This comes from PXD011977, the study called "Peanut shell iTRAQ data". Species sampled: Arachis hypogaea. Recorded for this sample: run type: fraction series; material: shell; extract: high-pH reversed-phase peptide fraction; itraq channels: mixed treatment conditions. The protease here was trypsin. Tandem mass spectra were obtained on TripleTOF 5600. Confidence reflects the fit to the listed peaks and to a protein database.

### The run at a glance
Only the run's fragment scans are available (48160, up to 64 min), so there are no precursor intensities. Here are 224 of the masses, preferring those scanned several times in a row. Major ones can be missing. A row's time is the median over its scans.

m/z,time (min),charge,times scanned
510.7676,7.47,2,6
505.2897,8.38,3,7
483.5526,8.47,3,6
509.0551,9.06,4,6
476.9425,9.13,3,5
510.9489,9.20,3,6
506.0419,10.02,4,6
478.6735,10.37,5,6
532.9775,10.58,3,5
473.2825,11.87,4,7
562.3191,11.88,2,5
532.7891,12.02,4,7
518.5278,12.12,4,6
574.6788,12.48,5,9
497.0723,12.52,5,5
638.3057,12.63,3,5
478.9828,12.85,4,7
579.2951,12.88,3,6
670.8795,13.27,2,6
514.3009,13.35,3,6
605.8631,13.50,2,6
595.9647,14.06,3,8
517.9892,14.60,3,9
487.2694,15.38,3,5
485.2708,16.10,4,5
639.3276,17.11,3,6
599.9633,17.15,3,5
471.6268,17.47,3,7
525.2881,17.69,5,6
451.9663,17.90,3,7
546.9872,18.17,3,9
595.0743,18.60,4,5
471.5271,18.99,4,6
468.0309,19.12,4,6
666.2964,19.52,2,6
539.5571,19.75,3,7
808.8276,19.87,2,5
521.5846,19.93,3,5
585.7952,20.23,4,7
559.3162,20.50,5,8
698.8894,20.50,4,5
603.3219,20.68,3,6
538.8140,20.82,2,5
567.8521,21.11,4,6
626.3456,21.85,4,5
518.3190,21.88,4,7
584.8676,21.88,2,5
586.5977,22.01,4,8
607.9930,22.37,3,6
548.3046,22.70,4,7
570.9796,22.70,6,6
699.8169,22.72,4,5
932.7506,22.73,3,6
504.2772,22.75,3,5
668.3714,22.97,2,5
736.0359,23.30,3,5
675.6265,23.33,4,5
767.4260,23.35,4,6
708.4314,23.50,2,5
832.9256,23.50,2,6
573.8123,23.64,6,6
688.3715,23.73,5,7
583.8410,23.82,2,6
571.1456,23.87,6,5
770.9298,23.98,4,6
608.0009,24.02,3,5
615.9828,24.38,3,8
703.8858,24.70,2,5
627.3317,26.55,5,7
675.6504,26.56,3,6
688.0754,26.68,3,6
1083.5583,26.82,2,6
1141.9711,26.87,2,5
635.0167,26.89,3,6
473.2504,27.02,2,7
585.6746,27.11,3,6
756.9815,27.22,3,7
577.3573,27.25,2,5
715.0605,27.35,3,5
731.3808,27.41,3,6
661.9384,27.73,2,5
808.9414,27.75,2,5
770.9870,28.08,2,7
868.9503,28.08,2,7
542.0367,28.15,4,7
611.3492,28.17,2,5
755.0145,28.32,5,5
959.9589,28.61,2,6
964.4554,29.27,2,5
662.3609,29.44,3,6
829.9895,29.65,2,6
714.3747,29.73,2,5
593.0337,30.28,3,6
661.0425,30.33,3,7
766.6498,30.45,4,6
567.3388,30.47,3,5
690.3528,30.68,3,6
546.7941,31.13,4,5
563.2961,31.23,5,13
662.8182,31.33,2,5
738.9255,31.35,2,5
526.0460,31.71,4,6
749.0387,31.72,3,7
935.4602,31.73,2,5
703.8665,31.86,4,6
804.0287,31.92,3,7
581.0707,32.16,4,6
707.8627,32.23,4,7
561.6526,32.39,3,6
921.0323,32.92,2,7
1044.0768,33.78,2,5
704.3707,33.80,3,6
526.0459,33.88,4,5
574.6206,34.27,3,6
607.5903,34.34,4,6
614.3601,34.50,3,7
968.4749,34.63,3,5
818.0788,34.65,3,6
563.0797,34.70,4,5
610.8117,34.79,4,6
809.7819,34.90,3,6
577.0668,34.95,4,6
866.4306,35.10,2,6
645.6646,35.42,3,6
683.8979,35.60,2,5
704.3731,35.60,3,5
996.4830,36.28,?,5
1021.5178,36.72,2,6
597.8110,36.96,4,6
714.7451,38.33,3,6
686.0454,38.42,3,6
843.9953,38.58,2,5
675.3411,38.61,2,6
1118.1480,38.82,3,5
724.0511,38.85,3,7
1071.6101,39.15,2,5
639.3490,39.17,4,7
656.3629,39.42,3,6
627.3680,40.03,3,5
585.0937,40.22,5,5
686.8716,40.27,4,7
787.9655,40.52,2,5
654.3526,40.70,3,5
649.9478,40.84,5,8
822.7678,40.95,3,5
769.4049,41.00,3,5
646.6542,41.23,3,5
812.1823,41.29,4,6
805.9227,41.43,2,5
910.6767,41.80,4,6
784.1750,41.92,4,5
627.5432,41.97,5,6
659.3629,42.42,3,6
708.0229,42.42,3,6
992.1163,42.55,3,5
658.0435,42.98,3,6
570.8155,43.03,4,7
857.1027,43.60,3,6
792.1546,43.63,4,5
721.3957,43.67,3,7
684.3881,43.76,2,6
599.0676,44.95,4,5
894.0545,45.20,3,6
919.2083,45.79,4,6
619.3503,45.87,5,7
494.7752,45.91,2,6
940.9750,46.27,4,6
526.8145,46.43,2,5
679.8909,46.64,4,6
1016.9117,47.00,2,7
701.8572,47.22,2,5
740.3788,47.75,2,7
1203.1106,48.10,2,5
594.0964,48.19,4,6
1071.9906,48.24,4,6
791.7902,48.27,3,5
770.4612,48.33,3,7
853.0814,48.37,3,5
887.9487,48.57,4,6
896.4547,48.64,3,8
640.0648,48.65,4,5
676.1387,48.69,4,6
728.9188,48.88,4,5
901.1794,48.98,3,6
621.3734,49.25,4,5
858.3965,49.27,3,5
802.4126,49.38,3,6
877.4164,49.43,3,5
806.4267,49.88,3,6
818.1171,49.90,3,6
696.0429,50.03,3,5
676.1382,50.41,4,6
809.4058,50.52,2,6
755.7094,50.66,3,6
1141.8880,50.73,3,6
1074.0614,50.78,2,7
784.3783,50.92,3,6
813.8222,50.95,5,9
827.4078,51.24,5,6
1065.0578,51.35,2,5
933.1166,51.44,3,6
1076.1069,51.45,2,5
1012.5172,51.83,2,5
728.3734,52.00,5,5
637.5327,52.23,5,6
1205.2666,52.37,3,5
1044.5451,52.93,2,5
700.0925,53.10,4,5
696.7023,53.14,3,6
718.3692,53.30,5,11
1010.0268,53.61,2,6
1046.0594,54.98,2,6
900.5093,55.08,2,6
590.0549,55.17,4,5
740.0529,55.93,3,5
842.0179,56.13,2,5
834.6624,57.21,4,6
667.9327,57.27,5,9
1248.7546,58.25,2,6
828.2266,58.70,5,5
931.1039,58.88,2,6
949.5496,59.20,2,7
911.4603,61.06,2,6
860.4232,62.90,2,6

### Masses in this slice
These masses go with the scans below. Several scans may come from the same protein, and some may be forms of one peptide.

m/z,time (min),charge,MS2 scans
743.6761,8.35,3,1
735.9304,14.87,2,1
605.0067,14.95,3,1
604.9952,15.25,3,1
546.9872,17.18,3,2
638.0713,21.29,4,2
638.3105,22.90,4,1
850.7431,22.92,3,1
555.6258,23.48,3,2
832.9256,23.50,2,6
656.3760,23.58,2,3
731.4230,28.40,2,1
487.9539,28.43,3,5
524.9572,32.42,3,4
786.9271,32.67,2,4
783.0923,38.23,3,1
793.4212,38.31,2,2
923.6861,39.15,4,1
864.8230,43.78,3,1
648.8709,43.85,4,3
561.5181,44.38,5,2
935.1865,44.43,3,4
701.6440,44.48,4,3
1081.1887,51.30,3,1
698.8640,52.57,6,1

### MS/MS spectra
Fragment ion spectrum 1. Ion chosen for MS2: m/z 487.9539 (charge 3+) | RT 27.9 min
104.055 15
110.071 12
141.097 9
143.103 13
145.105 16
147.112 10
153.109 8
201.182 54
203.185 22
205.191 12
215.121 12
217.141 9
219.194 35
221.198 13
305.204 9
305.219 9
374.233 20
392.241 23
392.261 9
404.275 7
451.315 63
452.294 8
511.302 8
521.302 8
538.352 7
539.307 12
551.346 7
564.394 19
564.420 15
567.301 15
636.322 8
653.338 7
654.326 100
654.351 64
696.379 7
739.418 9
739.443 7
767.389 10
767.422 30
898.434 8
Peptide call: [+304.2054]-SFDLMLK[+304.2054] (prob. 0.99)
Protein: Alcohol dehydrogenase 1 (Ahy_B08g094338, A0A444Y8L6)
Peak annotations: [(451.315, "y_1"), (564.394, "y_2"), (392.241, "b_1"), (539.307, "b_2"), (654.351, "b_3"), (767.422, "b_4"), (521.302, "b_2-H2O"), (636.322, "b_3-H2O"), (739.418, "a_4"), (104.055, "M immonium")]

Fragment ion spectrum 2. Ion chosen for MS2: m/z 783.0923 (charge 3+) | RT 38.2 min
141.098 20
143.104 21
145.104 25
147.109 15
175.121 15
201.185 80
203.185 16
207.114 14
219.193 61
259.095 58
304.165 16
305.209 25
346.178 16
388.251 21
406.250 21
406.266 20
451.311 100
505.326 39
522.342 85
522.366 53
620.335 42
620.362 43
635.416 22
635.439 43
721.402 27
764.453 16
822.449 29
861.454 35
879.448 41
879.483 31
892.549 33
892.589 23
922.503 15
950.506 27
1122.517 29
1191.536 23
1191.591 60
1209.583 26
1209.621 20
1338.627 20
Peptide call: [+304.2054]-TVDTTGAGDSFVGSLLAK[+304.2054] (prob. 0.99)
Protein: fructokinase (Ahy_A08g039047, A0A445BV50)
Peak annotations: [(451.311, "y_1"), (522.366, "y_2"), (635.439, "y_3"), (892.589, "y_6"), (406.266, "b_1"), (505.326, "b_2"), (620.362, "b_3"), (721.402, "b_4"), (822.449, "b_5"), (879.483, "b_6"), (950.506, "b_7"), (1209.583, "b_10"), (861.454, "b_6-H2O"), (1191.591, "b_10-H2O"), (1338.627, "b_11-H2O"), (304.165, "internal FVG")]

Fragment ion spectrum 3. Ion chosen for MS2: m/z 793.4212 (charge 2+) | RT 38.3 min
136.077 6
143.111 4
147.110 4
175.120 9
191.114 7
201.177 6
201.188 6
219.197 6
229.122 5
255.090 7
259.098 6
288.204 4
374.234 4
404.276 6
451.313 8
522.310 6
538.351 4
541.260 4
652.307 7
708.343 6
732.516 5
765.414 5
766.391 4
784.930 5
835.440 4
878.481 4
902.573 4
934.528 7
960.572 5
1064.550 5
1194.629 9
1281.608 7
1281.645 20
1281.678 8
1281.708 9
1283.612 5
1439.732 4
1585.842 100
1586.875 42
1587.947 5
Peptide call: [+304.2054]-SMELLGEIYAR (prob. 0.90)
Protein: ERAD-associated E3 ubiquitin-protein ligase component HRD3A (Ahy_A03g010729, A0A445DNC3)
Peak annotations: [(175.120, "y_1"), (522.310, "y_4"), (934.528, "y_8"), (1194.629, "y_10"), (765.414, "b_4"), (878.481, "b_5"), (1064.550, "b_7"), (784.930, "p-NH3²⁺"), (136.077, "Y immonium")]

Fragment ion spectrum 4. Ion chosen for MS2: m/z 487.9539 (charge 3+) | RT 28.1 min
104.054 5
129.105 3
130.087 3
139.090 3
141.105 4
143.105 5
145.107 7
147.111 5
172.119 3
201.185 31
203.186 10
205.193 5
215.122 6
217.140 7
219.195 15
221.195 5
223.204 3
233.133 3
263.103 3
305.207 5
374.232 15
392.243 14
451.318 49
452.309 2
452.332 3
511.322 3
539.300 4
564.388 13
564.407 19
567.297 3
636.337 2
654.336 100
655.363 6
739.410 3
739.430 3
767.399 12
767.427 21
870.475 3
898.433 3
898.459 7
Same precursor as scan 1 and at about the same time. The peaks in common include scan 1's b_1, b_3, b_4, y_1 and y_2.
Peptide call: [+304.2054]-SFDLMLK[+304.2054] (prob. 0.98)
Protein: Alcohol dehydrogenase 1 (Ahy_B08g094338, A0A444Y8L6)
Peak annotations: [(451.318, "y_1"), (564.407, "y_2"), (392.243, "b_1"), (654.336, "b_3"), (767.427, "b_4"), (898.459, "b_5"), (636.337, "b_3-H2O"), (511.322, "a_2"), (739.430, "a_4"), (263.103, "internal FD"), (104.054, "M immonium")]

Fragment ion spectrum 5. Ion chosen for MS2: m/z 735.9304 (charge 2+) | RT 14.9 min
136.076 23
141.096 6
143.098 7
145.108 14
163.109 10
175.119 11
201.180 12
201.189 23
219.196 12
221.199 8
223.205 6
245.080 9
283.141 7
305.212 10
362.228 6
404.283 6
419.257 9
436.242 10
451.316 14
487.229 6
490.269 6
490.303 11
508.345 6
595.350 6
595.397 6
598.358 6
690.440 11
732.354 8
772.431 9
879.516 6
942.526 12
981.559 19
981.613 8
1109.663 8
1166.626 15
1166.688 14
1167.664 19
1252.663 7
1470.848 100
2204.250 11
Peptide call: [+304.2054]-GGAPANVAIAVAR (prob. 0.80)
Protein: fructokinase (Ahy_A08g039047, A0A445BV50), if the peptide is right
Peak annotations: [(175.119, "y_1"), (1109.663, "y_12"), (362.228, "b_1"), (419.257, "b_2"), (772.431, "b_6"), (942.526, "b_8"), (305.212, "tag ion")]

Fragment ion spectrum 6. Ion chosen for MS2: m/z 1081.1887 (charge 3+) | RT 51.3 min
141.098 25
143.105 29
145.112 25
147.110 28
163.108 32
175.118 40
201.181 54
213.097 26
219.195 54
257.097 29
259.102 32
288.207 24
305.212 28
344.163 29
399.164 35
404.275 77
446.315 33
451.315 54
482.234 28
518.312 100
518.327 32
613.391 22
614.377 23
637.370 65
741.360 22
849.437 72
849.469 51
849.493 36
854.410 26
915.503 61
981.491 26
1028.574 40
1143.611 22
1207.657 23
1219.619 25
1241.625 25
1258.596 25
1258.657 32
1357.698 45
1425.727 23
Peptide call: [+304.2054]-VNPWNIDDVSEAMNSAITMPDGEK[+304.2054] (prob. 0.90)
Protein: alpha,alpha-trehalose-phosphate synthase (UDP-forming) (Ahy_A01g001450, A0A445ENQ5)
Peak annotations: [(451.315, "y_1"), (637.370, "y_3"), (849.469, "y_5"), (404.275, "b_1"), (518.327, "b_2"), (915.503, "b_5"), (1028.574, "b_6"), (1143.611, "b_7"), (1258.657, "b_8"), (1357.698, "b_9"), (482.234, "y_6-NH3²⁺"), (1241.625, "b_8-NH3"), (305.212, "tag ion")]

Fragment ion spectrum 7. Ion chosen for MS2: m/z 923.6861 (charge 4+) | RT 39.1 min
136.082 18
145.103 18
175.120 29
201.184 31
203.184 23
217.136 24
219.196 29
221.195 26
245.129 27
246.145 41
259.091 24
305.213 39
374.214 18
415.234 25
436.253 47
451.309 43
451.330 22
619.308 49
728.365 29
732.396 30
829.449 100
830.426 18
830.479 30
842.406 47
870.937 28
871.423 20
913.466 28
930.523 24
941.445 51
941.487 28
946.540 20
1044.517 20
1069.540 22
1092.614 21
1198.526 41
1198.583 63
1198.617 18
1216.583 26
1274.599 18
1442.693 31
Peptide call: [+304.2054]-MYENVQEPFLNATTMAGNTGGNN[+0.9840]TPLSGTQAR at M+2 (prob. 0.30); alternatively [+304.2054]-MYENVQEPFLNATTMAGNTGGNNTPLSGTQAR at M+3 (prob. 0.25); alternatively [+304.2054]-MYENVQEPFLNATTMAGNTGGN[+0.9840]NTPLSGTQAR at M+2 (prob. 0.20); alternatively [+304.2054]-MYENVQEPFLNATTMAGN[+0.9840]TGGNNTPLSGTQAR at M+2 (prob. 0.10)
The extra dalton could be deamidation or an isotope peak.
Protein: Ubiquitin domain-containing protein (Ahy_A01g003876, A0A445EU36)
Peak annotations (top candidate): [(175.120, "y_1"), (374.214, "y_3"), (619.308, "y_6"), (732.396, "y_7"), (829.449, "y_8"), (415.234, "y_8²⁺"), (1216.583, "y_12"), (436.253, "b_1"), (728.365, "b_3"), (842.406, "b_4"), (941.487, "b_5"), (1069.540, "b_6"), (1198.583, "b_7"), (1442.693, "b_9"), (913.466, "y_9-NH3"), (217.136, "internal PF-CO"), (245.129, "internal PF"), (305.213, "tag ion")]

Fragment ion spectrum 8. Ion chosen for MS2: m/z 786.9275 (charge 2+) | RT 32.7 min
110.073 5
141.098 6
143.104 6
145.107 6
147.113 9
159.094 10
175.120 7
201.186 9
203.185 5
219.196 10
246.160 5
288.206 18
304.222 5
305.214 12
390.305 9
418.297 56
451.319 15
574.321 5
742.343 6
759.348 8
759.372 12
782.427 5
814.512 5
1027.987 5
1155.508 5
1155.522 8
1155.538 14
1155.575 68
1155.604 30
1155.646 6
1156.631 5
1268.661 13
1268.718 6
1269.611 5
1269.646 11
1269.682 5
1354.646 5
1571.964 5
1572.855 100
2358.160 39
Peptide call: [+304.2054]-LPLWPSAEEAR (prob. 0.90)
Protein: fructokinase (Ahy_A08g039047, A0A445BV50)
Peak annotations: [(175.120, "y_1"), (246.160, "y_2"), (759.372, "y_7"), (1155.575, "y_10"), (418.297, "b_1"), (814.512, "b_4"), (742.343, "y_7-NH3"), (390.305, "a_1"), (159.094, "W immonium"), (305.214, "tag ion")]

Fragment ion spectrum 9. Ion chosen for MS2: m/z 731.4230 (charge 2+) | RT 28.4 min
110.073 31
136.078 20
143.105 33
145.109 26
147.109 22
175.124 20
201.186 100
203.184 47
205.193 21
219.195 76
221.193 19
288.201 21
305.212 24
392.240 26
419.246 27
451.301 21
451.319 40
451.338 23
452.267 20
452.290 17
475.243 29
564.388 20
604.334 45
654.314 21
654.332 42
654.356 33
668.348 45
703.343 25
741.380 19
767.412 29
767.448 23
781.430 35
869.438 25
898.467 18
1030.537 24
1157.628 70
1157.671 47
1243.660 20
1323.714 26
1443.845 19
Same neutral mass as scan 1, in a different charge state. Shared peaks include that scan's b_1, b_4, y_1 and y_2.
Peptide call: [+304.2054]-SFDLMLK[+304.2054] (prob. 0.90)
Protein: Alcohol dehydrogenase 1 (Ahy_B08g094338, A0A444Y8L6)
Peak annotations: [(451.319, "y_1"), (564.388, "y_2"), (392.240, "b_1"), (654.332, "b_3"), (767.412, "b_4"), (898.467, "b_5")]

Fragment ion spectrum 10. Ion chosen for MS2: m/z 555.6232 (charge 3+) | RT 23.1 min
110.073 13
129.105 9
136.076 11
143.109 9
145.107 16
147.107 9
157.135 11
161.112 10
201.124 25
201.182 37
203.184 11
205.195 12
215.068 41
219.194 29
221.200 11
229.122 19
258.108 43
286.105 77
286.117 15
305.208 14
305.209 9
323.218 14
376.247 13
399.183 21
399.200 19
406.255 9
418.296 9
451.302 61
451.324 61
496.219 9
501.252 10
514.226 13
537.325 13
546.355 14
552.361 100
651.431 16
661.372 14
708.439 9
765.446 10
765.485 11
Peptide call: [+42.0106]-GDAIDLTGDGGVTK[+304.2054] (prob. 0.99)
Protein: peptidylprolyl isomerase (Ahy_A07g032078, A0A445C5Y3)
Peak annotations: [(451.324, "y_1"), (552.361, "y_2"), (651.431, "y_3"), (765.485, "y_5"), (215.068, "b_2"), (286.105, "b_3"), (399.183, "b_4"), (514.226, "b_5"), (258.108, "a_3"), (201.124, "internal VT"), (229.122, "internal ID")]

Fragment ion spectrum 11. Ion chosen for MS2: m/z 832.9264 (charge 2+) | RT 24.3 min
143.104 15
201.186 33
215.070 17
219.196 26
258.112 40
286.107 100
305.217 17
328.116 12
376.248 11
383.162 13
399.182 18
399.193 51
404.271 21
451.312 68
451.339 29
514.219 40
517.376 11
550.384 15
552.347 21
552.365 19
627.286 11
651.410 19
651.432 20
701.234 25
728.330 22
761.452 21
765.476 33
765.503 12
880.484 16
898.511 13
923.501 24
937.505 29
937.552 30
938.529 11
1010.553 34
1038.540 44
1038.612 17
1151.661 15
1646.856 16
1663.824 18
The same neutral mass as scan 10, at another charge. Recurring here: that scan's b_2, b_3, b_4, b_5, y_1, y_2, y_3 and y_5.
Peptide call: [+42.0106]-GDAIDLTGDGGVTK[+304.2054] (prob. 0.99)
Protein: peptidylprolyl isomerase (Ahy_A07g032078, A0A445C5Y3)
Peak annotations: [(451.312, "y_1"), (552.365, "y_2"), (651.432, "y_3"), (765.476, "y_5"), (1151.661, "y_9"), (215.070, "b_2"), (286.107, "b_3"), (399.182, "b_4"), (514.219, "b_5"), (258.112, "a_3")]

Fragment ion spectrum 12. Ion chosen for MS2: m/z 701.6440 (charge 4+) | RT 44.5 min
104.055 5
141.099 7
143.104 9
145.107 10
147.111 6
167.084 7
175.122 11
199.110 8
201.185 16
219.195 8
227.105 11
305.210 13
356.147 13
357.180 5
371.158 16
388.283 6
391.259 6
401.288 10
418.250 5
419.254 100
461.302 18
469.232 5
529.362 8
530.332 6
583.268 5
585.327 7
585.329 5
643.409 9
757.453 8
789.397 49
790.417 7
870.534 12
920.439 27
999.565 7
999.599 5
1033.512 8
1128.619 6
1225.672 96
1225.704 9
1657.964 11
Peptide call: [+304.2054]-NPSADMLLK[+304.2054]PEELNLELIR (prob. 0.99)
Protein: fructokinase (Ahy_A08g039047, A0A445BV50)
Peak annotations: [(175.122, "y_1"), (401.288, "y_3"), (530.332, "y_4"), (643.409, "y_5"), (757.453, "y_6"), (870.534, "y_7"), (999.565, "y_8"), (1128.619, "y_9"), (1225.672, "y_10"), (1657.964, "y_11"), (419.254, "b_1"), (789.397, "b_5"), (920.439, "b_6"), (1033.512, "b_7"), (585.329, "b_3-H2O"), (391.259, "a_1"), (583.268, "internal PEELN"), (104.055, "M immonium"), (305.210, "tag ion")]

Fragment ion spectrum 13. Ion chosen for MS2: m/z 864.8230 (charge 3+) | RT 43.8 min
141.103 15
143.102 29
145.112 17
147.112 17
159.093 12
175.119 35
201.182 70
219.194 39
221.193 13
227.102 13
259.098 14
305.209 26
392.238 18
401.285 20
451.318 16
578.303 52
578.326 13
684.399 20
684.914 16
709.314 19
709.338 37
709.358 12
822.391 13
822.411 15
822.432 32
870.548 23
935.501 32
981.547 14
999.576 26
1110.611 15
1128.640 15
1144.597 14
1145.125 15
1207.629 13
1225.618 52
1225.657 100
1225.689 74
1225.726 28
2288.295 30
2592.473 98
Relative to scan 12, this peptide measures about 211.10 Da lighter. Recurring here: that scan's y_1, y_3, y_7, y_8, y_9 and y_10. Shifted by that mass: scan 12's b_5 to 578.303 (b_3 here).
Peptide call: [+304.2054]-SADMLLK[+304.2054]PEELNLELIR (prob. 0.99)
Protein: fructokinase (Ahy_A08g039047, A0A445BV50)
Peak annotations: [(175.119, "y_1"), (401.285, "y_3"), (870.548, "y_7"), (999.576, "y_8"), (1128.640, "y_9"), (1225.689, "y_10"), (392.238, "b_1"), (578.303, "b_3"), (709.358, "b_4"), (822.432, "b_5"), (935.501, "b_6"), (684.399, "b_7²⁺"), (1110.611, "y_9-H2O"), (2288.295, "b_15-NH3"), (2592.473, "p"), (305.209, "tag ion")]

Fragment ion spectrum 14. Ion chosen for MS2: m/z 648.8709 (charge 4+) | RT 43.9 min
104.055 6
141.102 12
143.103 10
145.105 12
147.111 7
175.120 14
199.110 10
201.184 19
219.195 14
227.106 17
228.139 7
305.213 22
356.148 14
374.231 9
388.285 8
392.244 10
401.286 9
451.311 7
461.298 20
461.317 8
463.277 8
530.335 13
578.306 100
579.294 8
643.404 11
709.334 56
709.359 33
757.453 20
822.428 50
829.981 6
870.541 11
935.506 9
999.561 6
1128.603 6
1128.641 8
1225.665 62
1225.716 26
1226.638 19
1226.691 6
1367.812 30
The same neutral mass as scan 13, at another charge and at about the same time. Shared peaks include scan 13's b_4, b_5, b_6, y_1, y_3, y_7, y_9 and y_10.
Peptide call: [+304.2054]-SADMLLK[+304.2054]PEELNLELIR (prob. 0.99)
Protein: fructokinase (Ahy_A08g039047, A0A445BV50)
Peak annotations: [(175.120, "y_1"), (401.286, "y_3"), (530.335, "y_4"), (643.404, "y_5"), (757.453, "y_6"), (870.541, "y_7"), (1128.641, "y_9"), (1225.665, "y_10"), (392.244, "b_1"), (463.277, "b_2"), (578.306, "b_3"), (709.359, "b_4"), (822.428, "b_5"), (935.506, "b_6"), (1367.812, "b_7"), (104.055, "M immonium"), (305.213, "tag ion")]

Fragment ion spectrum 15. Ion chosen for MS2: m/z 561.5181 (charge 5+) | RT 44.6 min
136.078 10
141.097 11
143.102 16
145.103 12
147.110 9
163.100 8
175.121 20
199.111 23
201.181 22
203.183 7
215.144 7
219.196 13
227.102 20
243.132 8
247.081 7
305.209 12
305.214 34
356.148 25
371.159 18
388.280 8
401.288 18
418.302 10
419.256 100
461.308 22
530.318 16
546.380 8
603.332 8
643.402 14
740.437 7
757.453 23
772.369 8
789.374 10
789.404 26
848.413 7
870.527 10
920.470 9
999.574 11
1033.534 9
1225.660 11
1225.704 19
Same neutral mass as scan 12, in a different charge state and at about the same time. Recurring here: scan 12's b_7, y_1, y_3, y_5, y_6, y_7, y_8 and y_10.
Peptide call: [+304.2054]-NPSADMLLK[+304.2054]PEELNLELIR (prob. 0.99)
Protein: fructokinase (Ahy_A08g039047, A0A445BV50)
Peak annotations: [(175.121, "y_1"), (401.288, "y_3"), (643.402, "y_5"), (757.453, "y_6"), (870.527, "y_7"), (999.574, "y_8"), (1225.660, "y_10"), (419.256, "b_1"), (603.332, "b_3"), (789.404, "b_5"), (1033.534, "b_7"), (740.437, "y_6-NH3"), (772.369, "b_5-NH3"), (227.102, "internal PE"), (243.132, "internal EL"), (305.209, "tag ion")]

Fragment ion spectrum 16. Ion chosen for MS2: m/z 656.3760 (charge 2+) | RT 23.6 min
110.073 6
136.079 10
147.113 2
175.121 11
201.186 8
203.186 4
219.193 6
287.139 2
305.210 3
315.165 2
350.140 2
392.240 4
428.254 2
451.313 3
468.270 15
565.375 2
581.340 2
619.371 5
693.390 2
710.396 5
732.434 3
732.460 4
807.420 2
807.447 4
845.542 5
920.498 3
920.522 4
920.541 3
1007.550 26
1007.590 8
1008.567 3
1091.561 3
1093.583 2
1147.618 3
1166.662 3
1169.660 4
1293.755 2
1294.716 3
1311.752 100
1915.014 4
Peptide call: [+304.2054]-SINLLYER (prob. 0.90)
Protein: Alcohol dehydrogenase 1 (Ahy_B08g094338, A0A444Y8L6)
Peak annotations: [(175.121, "y_1"), (693.390, "y_5"), (807.447, "y_6"), (920.522, "y_7"), (392.240, "b_1"), (619.371, "b_3"), (732.460, "b_4"), (845.542, "b_5"), (287.139, "y_2-NH3")]

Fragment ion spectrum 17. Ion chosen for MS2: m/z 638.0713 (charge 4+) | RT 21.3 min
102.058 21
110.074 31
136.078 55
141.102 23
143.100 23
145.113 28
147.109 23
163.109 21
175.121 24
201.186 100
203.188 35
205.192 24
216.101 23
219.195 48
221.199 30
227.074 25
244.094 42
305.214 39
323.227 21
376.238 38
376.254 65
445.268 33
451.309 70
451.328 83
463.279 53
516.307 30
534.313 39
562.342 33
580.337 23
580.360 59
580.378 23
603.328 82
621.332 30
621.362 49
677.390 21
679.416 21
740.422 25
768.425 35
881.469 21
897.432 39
Peptide call: [+304.2054]-ASASFENQLSQEASDVEK[+304.2054] at M+1 (prob. 0.50); alternatively [+304.2054]-ASASFEN[+0.9840]QLSQEASDVEK[+304.2054] (prob. 0.20); alternatively [+304.2054]-ASASFENQ[+0.9840]LSQEASDVEK[+304.2054] (prob. 0.05)
Protein: NADPH-protochlorophyllide oxidoreductase (Ahy_A08g040226, A0A445BZ81), if the peptide is right
Peak annotations (top candidate): [(580.360, "y_2"), (679.416, "y_3"), (376.254, "b_1"), (463.279, "b_2"), (534.313, "b_3"), (621.362, "b_4"), (768.425, "b_5"), (562.342, "y_2-H2O"), (445.268, "b_2-H2O"), (516.307, "b_3-H2O"), (740.422, "a_5"), (305.214, "tag ion")]

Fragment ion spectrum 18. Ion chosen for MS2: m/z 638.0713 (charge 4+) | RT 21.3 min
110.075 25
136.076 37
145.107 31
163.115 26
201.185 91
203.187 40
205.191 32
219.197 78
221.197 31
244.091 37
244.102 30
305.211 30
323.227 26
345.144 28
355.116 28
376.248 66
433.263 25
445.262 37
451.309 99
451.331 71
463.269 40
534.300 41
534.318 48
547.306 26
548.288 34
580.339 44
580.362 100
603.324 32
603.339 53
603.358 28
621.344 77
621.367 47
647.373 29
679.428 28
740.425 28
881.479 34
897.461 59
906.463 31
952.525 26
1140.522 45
Peptide call: [+304.2054]-ASASFENQLSQEASDVEK[+304.2054] at M+1 (prob. 0.65); alternatively [+304.2054]-ASASFEN[+0.9840]QLSQEASDVEK[+304.2054] (prob. 0.15); alternatively [+304.2054]-ASASFENQ[+0.9840]LSQEASDVEK[+304.2054] (prob. 0.05)
Protein: NADPH-protochlorophyllide oxidoreductase (Ahy_A08g040226, A0A445BZ81)
Peak annotations (top candidate): [(580.362, "y_2"), (679.428, "y_3"), (881.479, "y_5"), (952.525, "y_6"), (376.248, "b_1"), (534.318, "b_3"), (621.344, "b_4"), (897.461, "b_6"), (603.339, "b_4-H2O"), (305.211, "tag ion")]

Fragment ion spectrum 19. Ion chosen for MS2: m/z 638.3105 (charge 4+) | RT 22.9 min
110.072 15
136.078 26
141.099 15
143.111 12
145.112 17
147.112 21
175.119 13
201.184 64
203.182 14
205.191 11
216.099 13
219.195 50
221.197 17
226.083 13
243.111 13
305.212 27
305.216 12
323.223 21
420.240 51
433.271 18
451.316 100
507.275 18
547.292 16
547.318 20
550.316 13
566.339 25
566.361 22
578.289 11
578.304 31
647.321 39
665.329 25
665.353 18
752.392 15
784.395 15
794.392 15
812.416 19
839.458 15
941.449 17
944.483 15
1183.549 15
Peptide call: [+304.2054]-DSASFENQLSQEASDADK[+304.2054] (prob. 0.99)
Protein: a variant or close relative of NADPH-protochlorophyllide oxidoreductase (Ahy_A08g040226, A0A445BZ81)
Peak annotations: [(451.316, "y_1"), (566.339, "y_2"), (839.458, "y_5"), (420.240, "b_1"), (507.275, "b_2"), (578.304, "b_3"), (665.353, "b_4"), (812.416, "b_5"), (941.449, "b_6"), (1183.549, "b_8"), (647.321, "b_4-H2O"), (794.392, "b_5-H2O"), (550.316, "a_3"), (216.099, "internal SQ"), (305.212, "tag ion")]

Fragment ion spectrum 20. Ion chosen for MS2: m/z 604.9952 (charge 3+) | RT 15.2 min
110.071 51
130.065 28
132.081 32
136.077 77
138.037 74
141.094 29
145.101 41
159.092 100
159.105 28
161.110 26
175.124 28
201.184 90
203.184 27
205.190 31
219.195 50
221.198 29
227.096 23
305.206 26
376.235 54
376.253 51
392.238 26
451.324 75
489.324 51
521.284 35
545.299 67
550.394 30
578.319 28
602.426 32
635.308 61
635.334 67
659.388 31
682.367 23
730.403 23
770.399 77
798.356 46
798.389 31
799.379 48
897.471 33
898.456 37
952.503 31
Peptide call: [+304.2054]-ALIATSGNVHAAVER (prob. 0.90)
Protein: Ubiquitin domain-containing protein (Ahy_A01g003876, A0A445EU36)
Peak annotations: [(175.124, "y_1"), (545.299, "y_5"), (682.367, "y_6"), (952.503, "y_9"), (376.253, "b_1"), (602.426, "b_3"), (110.071, "H immonium")]

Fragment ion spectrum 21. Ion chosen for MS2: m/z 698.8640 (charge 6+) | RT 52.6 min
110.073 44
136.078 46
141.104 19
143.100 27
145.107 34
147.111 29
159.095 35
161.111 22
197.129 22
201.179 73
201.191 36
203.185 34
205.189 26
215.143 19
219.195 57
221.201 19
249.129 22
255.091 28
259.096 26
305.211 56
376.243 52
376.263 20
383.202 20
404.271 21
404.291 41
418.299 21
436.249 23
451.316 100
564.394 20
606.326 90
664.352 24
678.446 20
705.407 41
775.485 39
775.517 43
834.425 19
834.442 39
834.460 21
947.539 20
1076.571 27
Peptide call: [+304.2054]-VSDVELEFLTGSDK[+304.2054]IDDESAMSLWHPNLK[+304.2054] (prob. 0.90)
Protein: fructokinase (Ahy_A08g039047, A0A445BV50)
Peak annotations: [(451.316, "y_1"), (564.394, "y_2"), (678.446, "y_3"), (775.485, "y_4"), (705.407, "b_4"), (834.442, "b_5"), (947.539, "b_6"), (1076.571, "b_7"), (110.073, "H immonium"), (305.211, "tag ion")]

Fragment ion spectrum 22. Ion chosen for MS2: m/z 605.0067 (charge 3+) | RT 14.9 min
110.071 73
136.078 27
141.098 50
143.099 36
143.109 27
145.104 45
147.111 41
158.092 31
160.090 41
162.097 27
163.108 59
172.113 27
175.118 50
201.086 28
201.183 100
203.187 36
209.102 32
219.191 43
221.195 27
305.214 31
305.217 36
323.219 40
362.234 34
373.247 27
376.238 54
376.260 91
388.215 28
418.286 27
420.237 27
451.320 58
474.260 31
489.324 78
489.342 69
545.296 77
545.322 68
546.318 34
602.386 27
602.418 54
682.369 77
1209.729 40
The same precursor as scan 20 and at about the same time. Shared peaks include that scan's b_3, y_1, y_5 and y_6.
Peptide call: [+304.2054]-ALIATSGNVHAAVER (prob. 0.90)
Protein: Ubiquitin domain-containing protein (Ahy_A01g003876, A0A445EU36)
Peak annotations: [(175.118, "y_1"), (474.260, "y_4"), (545.296, "y_5"), (682.369, "y_6"), (489.342, "b_2"), (602.418, "b_3"), (158.092, "y_1-NH3"), (110.071, "H immonium"), (305.214, "tag ion")]

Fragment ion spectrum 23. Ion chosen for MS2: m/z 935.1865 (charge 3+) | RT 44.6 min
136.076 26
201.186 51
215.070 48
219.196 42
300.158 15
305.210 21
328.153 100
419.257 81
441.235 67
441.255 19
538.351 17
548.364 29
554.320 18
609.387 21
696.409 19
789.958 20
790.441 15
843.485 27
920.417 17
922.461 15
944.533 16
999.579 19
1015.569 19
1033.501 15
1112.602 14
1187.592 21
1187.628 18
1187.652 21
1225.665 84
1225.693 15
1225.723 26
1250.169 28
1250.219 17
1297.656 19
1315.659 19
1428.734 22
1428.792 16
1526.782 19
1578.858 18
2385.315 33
Same neutral mass as scan 12, at another charge and at about the same time. Shared peaks include that scan's b_1, y_8 and y_10.
Peptide call: [+304.2054]-NPSADMLLK[+304.2054]PEELNLELIR (prob. 0.60)
Protein: fructokinase (Ahy_A08g039047, A0A445BV50), if the peptide is right
Peak annotations: [(999.579, "y_8"), (1225.665, "y_10"), (2385.315, "y_18"), (419.257, "b_1"), (789.958, "b_9²⁺"), (1015.569, "b_13-NH3²⁺"), (1250.169, "b_17-NH3²⁺"), (305.210, "tag ion")]

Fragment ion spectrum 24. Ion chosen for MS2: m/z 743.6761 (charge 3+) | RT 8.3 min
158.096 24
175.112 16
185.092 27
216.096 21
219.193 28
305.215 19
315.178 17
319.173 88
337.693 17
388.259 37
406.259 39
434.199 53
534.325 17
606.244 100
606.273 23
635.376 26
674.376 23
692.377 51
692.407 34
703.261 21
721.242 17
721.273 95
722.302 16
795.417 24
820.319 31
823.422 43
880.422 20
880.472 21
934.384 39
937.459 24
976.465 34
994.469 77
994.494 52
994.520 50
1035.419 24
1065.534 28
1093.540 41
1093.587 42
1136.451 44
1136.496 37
Peptide call: [+304.2054]-TQTGMGGGVTTNVDGDDSGR (prob. 0.99)
Protein: Uncharacterized protein (DS421_19g657510, A0A6B9VAE2)
Peak annotations: [(319.173, "y_3"), (434.199, "y_4"), (606.244, "y_6"), (721.273, "y_7"), (934.384, "y_9"), (1035.419, "y_10"), (1136.496, "y_11"), (406.259, "b_1"), (534.325, "b_2"), (635.376, "b_3"), (692.377, "b_4"), (823.422, "b_5"), (937.459, "b_7"), (994.494, "b_8"), (1093.540, "b_9"), (703.261, "y_7-H2O"), (674.376, "b_4-H2O"), (976.465, "b_8-H2O"), (216.096, "internal TN")]

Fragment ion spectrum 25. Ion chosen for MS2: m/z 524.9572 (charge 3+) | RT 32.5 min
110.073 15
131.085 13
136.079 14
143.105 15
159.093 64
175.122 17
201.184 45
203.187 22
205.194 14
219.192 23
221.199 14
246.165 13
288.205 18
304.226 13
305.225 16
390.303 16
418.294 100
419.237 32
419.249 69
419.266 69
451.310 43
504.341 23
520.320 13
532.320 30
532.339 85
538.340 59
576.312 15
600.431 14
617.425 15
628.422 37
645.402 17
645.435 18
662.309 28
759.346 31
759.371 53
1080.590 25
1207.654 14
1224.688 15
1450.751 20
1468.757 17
The same neutral mass as scan 8, in a different charge state and at about the same time. The peaks in common include that scan's b_1, y_1 and y_7.
Peptide call: [+304.2054]-LPLWPSAEEAR (prob. 0.99)
Protein: fructokinase (Ahy_A08g039047, A0A445BV50)
Peak annotations: [(175.122, "y_1"), (662.309, "y_6"), (759.371, "y_7"), (418.294, "b_1"), (628.422, "b_3"), (390.303, "a_1"), (600.431, "a_3"), (159.093, "W immonium")]

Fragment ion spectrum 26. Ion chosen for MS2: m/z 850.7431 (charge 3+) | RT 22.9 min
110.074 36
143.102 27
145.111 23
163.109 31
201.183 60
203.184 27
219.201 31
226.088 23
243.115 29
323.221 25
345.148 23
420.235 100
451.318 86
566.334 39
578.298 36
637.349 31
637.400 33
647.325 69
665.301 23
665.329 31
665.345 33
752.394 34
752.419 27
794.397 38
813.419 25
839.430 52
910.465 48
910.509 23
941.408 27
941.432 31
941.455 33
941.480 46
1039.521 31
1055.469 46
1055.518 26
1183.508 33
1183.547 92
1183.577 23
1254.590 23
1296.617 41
Same neutral mass as scan 19, at another charge and at about the same time. The peaks in common include scan 19's b_1, b_3, b_4, b_6, b_8, y_1 and y_2.
Peptide call: [+304.2054]-DSASFENQLSQEASDADK[+304.2054] (prob. 0.99)
Protein: a variant or close relative of NADPH-protochlorophyllide oxidoreductase (Ahy_A08g040226, A0A445BZ81)
Peak annotations: [(451.318, "y_1"), (566.334, "y_2"), (752.419, "y_4"), (839.430, "y_5"), (910.465, "y_6"), (1039.521, "y_7"), (1254.590, "y_9"), (420.235, "b_1"), (578.298, "b_3"), (665.345, "b_4"), (941.455, "b_6"), (1055.469, "b_7"), (1183.547, "b_8"), (1296.617, "b_9"), (647.325, "b_4-H2O"), (794.397, "b_5-H2O")]

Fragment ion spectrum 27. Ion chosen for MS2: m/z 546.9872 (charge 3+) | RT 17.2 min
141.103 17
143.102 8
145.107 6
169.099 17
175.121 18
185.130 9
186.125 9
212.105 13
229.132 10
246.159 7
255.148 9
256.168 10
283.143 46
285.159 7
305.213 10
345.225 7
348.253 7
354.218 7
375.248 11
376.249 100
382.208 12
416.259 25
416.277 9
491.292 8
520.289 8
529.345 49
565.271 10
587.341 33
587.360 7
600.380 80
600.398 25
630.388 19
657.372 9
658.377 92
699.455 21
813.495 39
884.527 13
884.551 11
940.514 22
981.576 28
Peptide call: [+304.2054]-APGGAPANVAIAVAR (prob. 0.99)
Protein: fructokinase (Ahy_A08g039047, A0A445BV50)
Peak annotations: [(175.121, "y_1"), (246.159, "y_2"), (345.225, "y_3"), (416.259, "y_4"), (529.345, "y_5"), (600.380, "y_6"), (699.455, "y_7"), (813.495, "y_8"), (884.527, "y_9"), (981.576, "y_10"), (491.292, "y_10²⁺"), (376.249, "b_1"), (587.341, "b_4"), (658.377, "b_5"), (940.514, "b_8"), (229.132, "y_2-NH3"), (348.253, "a_1"), (630.388, "a_5"), (185.130, "internal AI"), (212.105, "internal PGG"), (382.208, "internal PANV"), (305.213, "tag ion")]

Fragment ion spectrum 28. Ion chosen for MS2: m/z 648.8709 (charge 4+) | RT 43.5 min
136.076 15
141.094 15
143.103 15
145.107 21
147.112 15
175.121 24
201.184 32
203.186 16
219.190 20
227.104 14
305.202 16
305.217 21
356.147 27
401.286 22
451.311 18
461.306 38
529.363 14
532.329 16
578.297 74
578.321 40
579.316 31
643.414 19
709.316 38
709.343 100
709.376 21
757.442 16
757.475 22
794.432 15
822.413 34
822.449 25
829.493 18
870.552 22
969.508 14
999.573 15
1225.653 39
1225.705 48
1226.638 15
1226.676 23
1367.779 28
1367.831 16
Same precursor as scan 14 and at about the same time. The peaks in common include scan 14's b_3, b_4, b_7, y_1, y_3, y_5, y_6 and y_7.
Peptide call: [+304.2054]-SADMLLK[+304.2054]PEELNLELIR (prob. 0.99)
Protein: fructokinase (Ahy_A08g039047, A0A445BV50)
Peak annotations: [(175.121, "y_1"), (401.286, "y_3"), (643.414, "y_5"), (757.442, "y_6"), (870.552, "y_7"), (999.573, "y_8"), (829.493, "y_11²⁺"), (578.297, "b_3"), (709.343, "b_4"), (822.449, "b_5"), (1367.831, "b_7"), (356.147, "internal PEE")]

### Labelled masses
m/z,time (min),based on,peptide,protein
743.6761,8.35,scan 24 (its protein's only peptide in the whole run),[+304.2054]-TQTGMGGGVTTNVDGDDSGR,Uncharacterized protein (A0A6B9VAE2) (rests on one peptide)
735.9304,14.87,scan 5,[+304.2054]-GGAPANVAIAVAR (uncertain),"fructokinase (A0A445BV50), if the peptide is right"
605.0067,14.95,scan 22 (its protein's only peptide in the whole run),[+304.2054]-ALIATSGNVHAAVER,Ubiquitin domain-containing protein (A0A445EU36) (rests on one peptide)
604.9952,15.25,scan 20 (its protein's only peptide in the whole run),[+304.2054]-ALIATSGNVHAAVER,Ubiquitin domain-containing protein (A0A445EU36) (rests on one peptide)
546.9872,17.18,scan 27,[+304.2054]-APGGAPANVAIAVAR,fructokinase (A0A445BV50)
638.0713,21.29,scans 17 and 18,[+304.2054]-ASASFENQLSQEASDVEK[+304.2054] at M+1 (modification uncertain),NADPH-protochlorophyllide oxidoreductase (A0A445BZ81)
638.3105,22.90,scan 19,[+304.2054]-DSASFENQLSQEASDADK[+304.2054],a variant or close relative of NADPH-protochlorophyllide oxidoreductase (A0A445BZ81)
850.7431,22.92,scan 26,[+304.2054]-DSASFENQLSQEASDADK[+304.2054],a variant or close relative of NADPH-protochlorophyllide oxidoreductase (A0A445BZ81)
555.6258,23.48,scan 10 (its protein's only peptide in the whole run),[+42.0106]-GDAIDLTGDGGVTK[+304.2054],peptidylprolyl isomerase (A0A445C5Y3) (rests on one peptide)
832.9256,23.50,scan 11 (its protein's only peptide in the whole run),[+42.0106]-GDAIDLTGDGGVTK[+304.2054],peptidylprolyl isomerase (A0A445C5Y3) (rests on one peptide)
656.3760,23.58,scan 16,[+304.2054]-SINLLYER,Alcohol dehydrogenase 1 (A0A444Y8L6)
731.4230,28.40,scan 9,[+304.2054]-SFDLMLK[+304.2054],Alcohol dehydrogenase 1 (A0A444Y8L6)
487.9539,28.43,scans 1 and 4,[+304.2054]-SFDLMLK[+304.2054],Alcohol dehydrogenase 1 (A0A444Y8L6)
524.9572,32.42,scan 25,[+304.2054]-LPLWPSAEEAR,fructokinase (A0A445BV50)
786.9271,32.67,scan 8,[+304.2054]-LPLWPSAEEAR,fructokinase (A0A445BV50)
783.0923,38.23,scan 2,[+304.2054]-TVDTTGAGDSFVGSLLAK[+304.2054],fructokinase (A0A445BV50)
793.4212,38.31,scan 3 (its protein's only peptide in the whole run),[+304.2054]-SMELLGEIYAR,ERAD-associated E3 ubiquitin-protein ligase component HRD3A (A0A445DNC3) (rests on one peptide)
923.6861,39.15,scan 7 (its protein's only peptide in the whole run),[+304.2054]-MYENVQEPFLNATTMAGNTGGNN[+0.9840]TPLSGTQAR at M+2 (uncertain),Ubiquitin domain-containing protein (A0A445EU36) (rests on one peptide)
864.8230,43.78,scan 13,[+304.2054]-SADMLLK[+304.2054]PEELNLELIR,fructokinase (A0A445BV50)
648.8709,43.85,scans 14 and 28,[+304.2054]-SADMLLK[+304.2054]PEELNLELIR,fructokinase (A0A445BV50)
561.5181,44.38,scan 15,[+304.2054]-NPSADMLLK[+304.2054]PEELNLELIR,fructokinase (A0A445BV50)
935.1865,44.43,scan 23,[+304.2054]-NPSADMLLK[+304.2054]PEELNLELIR (uncertain),"fructokinase (A0A445BV50), if the peptide is right"
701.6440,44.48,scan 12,[+304.2054]-NPSADMLLK[+304.2054]PEELNLELIR,fructokinase (A0A445BV50)
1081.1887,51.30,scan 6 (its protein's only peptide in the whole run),[+304.2054]-VNPWNIDDVSEAMNSAITMPDGEK[+304.2054],"alpha,alpha-trehalose-phosphate synthase (UDP-forming) (A0A445ENQ5) (rests on one peptide)"
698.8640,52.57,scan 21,[+304.2054]-VSDVELEFLTGSDK[+304.2054]IDDESAMSLWHPNLK[+304.2054],fructokinase (A0A445BV50)

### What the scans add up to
- Scans 1, 4, 9 and 16: 2 peptides of Alcohol dehydrogenase 1 (Ahy_B08g094338, A0A444Y8L6). These scans cover residues 311-318 and 364-370 of its 382 residues.
- Scans 2, 8, 12, 13, 14, 15, 21, 25, 27 and 28: 6 peptides of fructokinase (Ahy_A08g039047, A0A445BV50). These scans cover residues 43-57, 119-137, 180-190, 205-233 and 262-279 of its 330 residues. Scans 5 and 23 may belong here too.
- Scans 7, 20 and 22: 2 peptides of Ubiquitin domain-containing protein (Ahy_A01g003876, A0A445EU36). These scans cover residues 257-288 and 519-533 of its 540 residues.
- Scans 18, 19 and 26: 2 peptides of NADPH-protochlorophyllide oxidoreductase (Ahy_A08g040226, A0A445BZ81) or of its close relatives. Scan 17 may belong here too.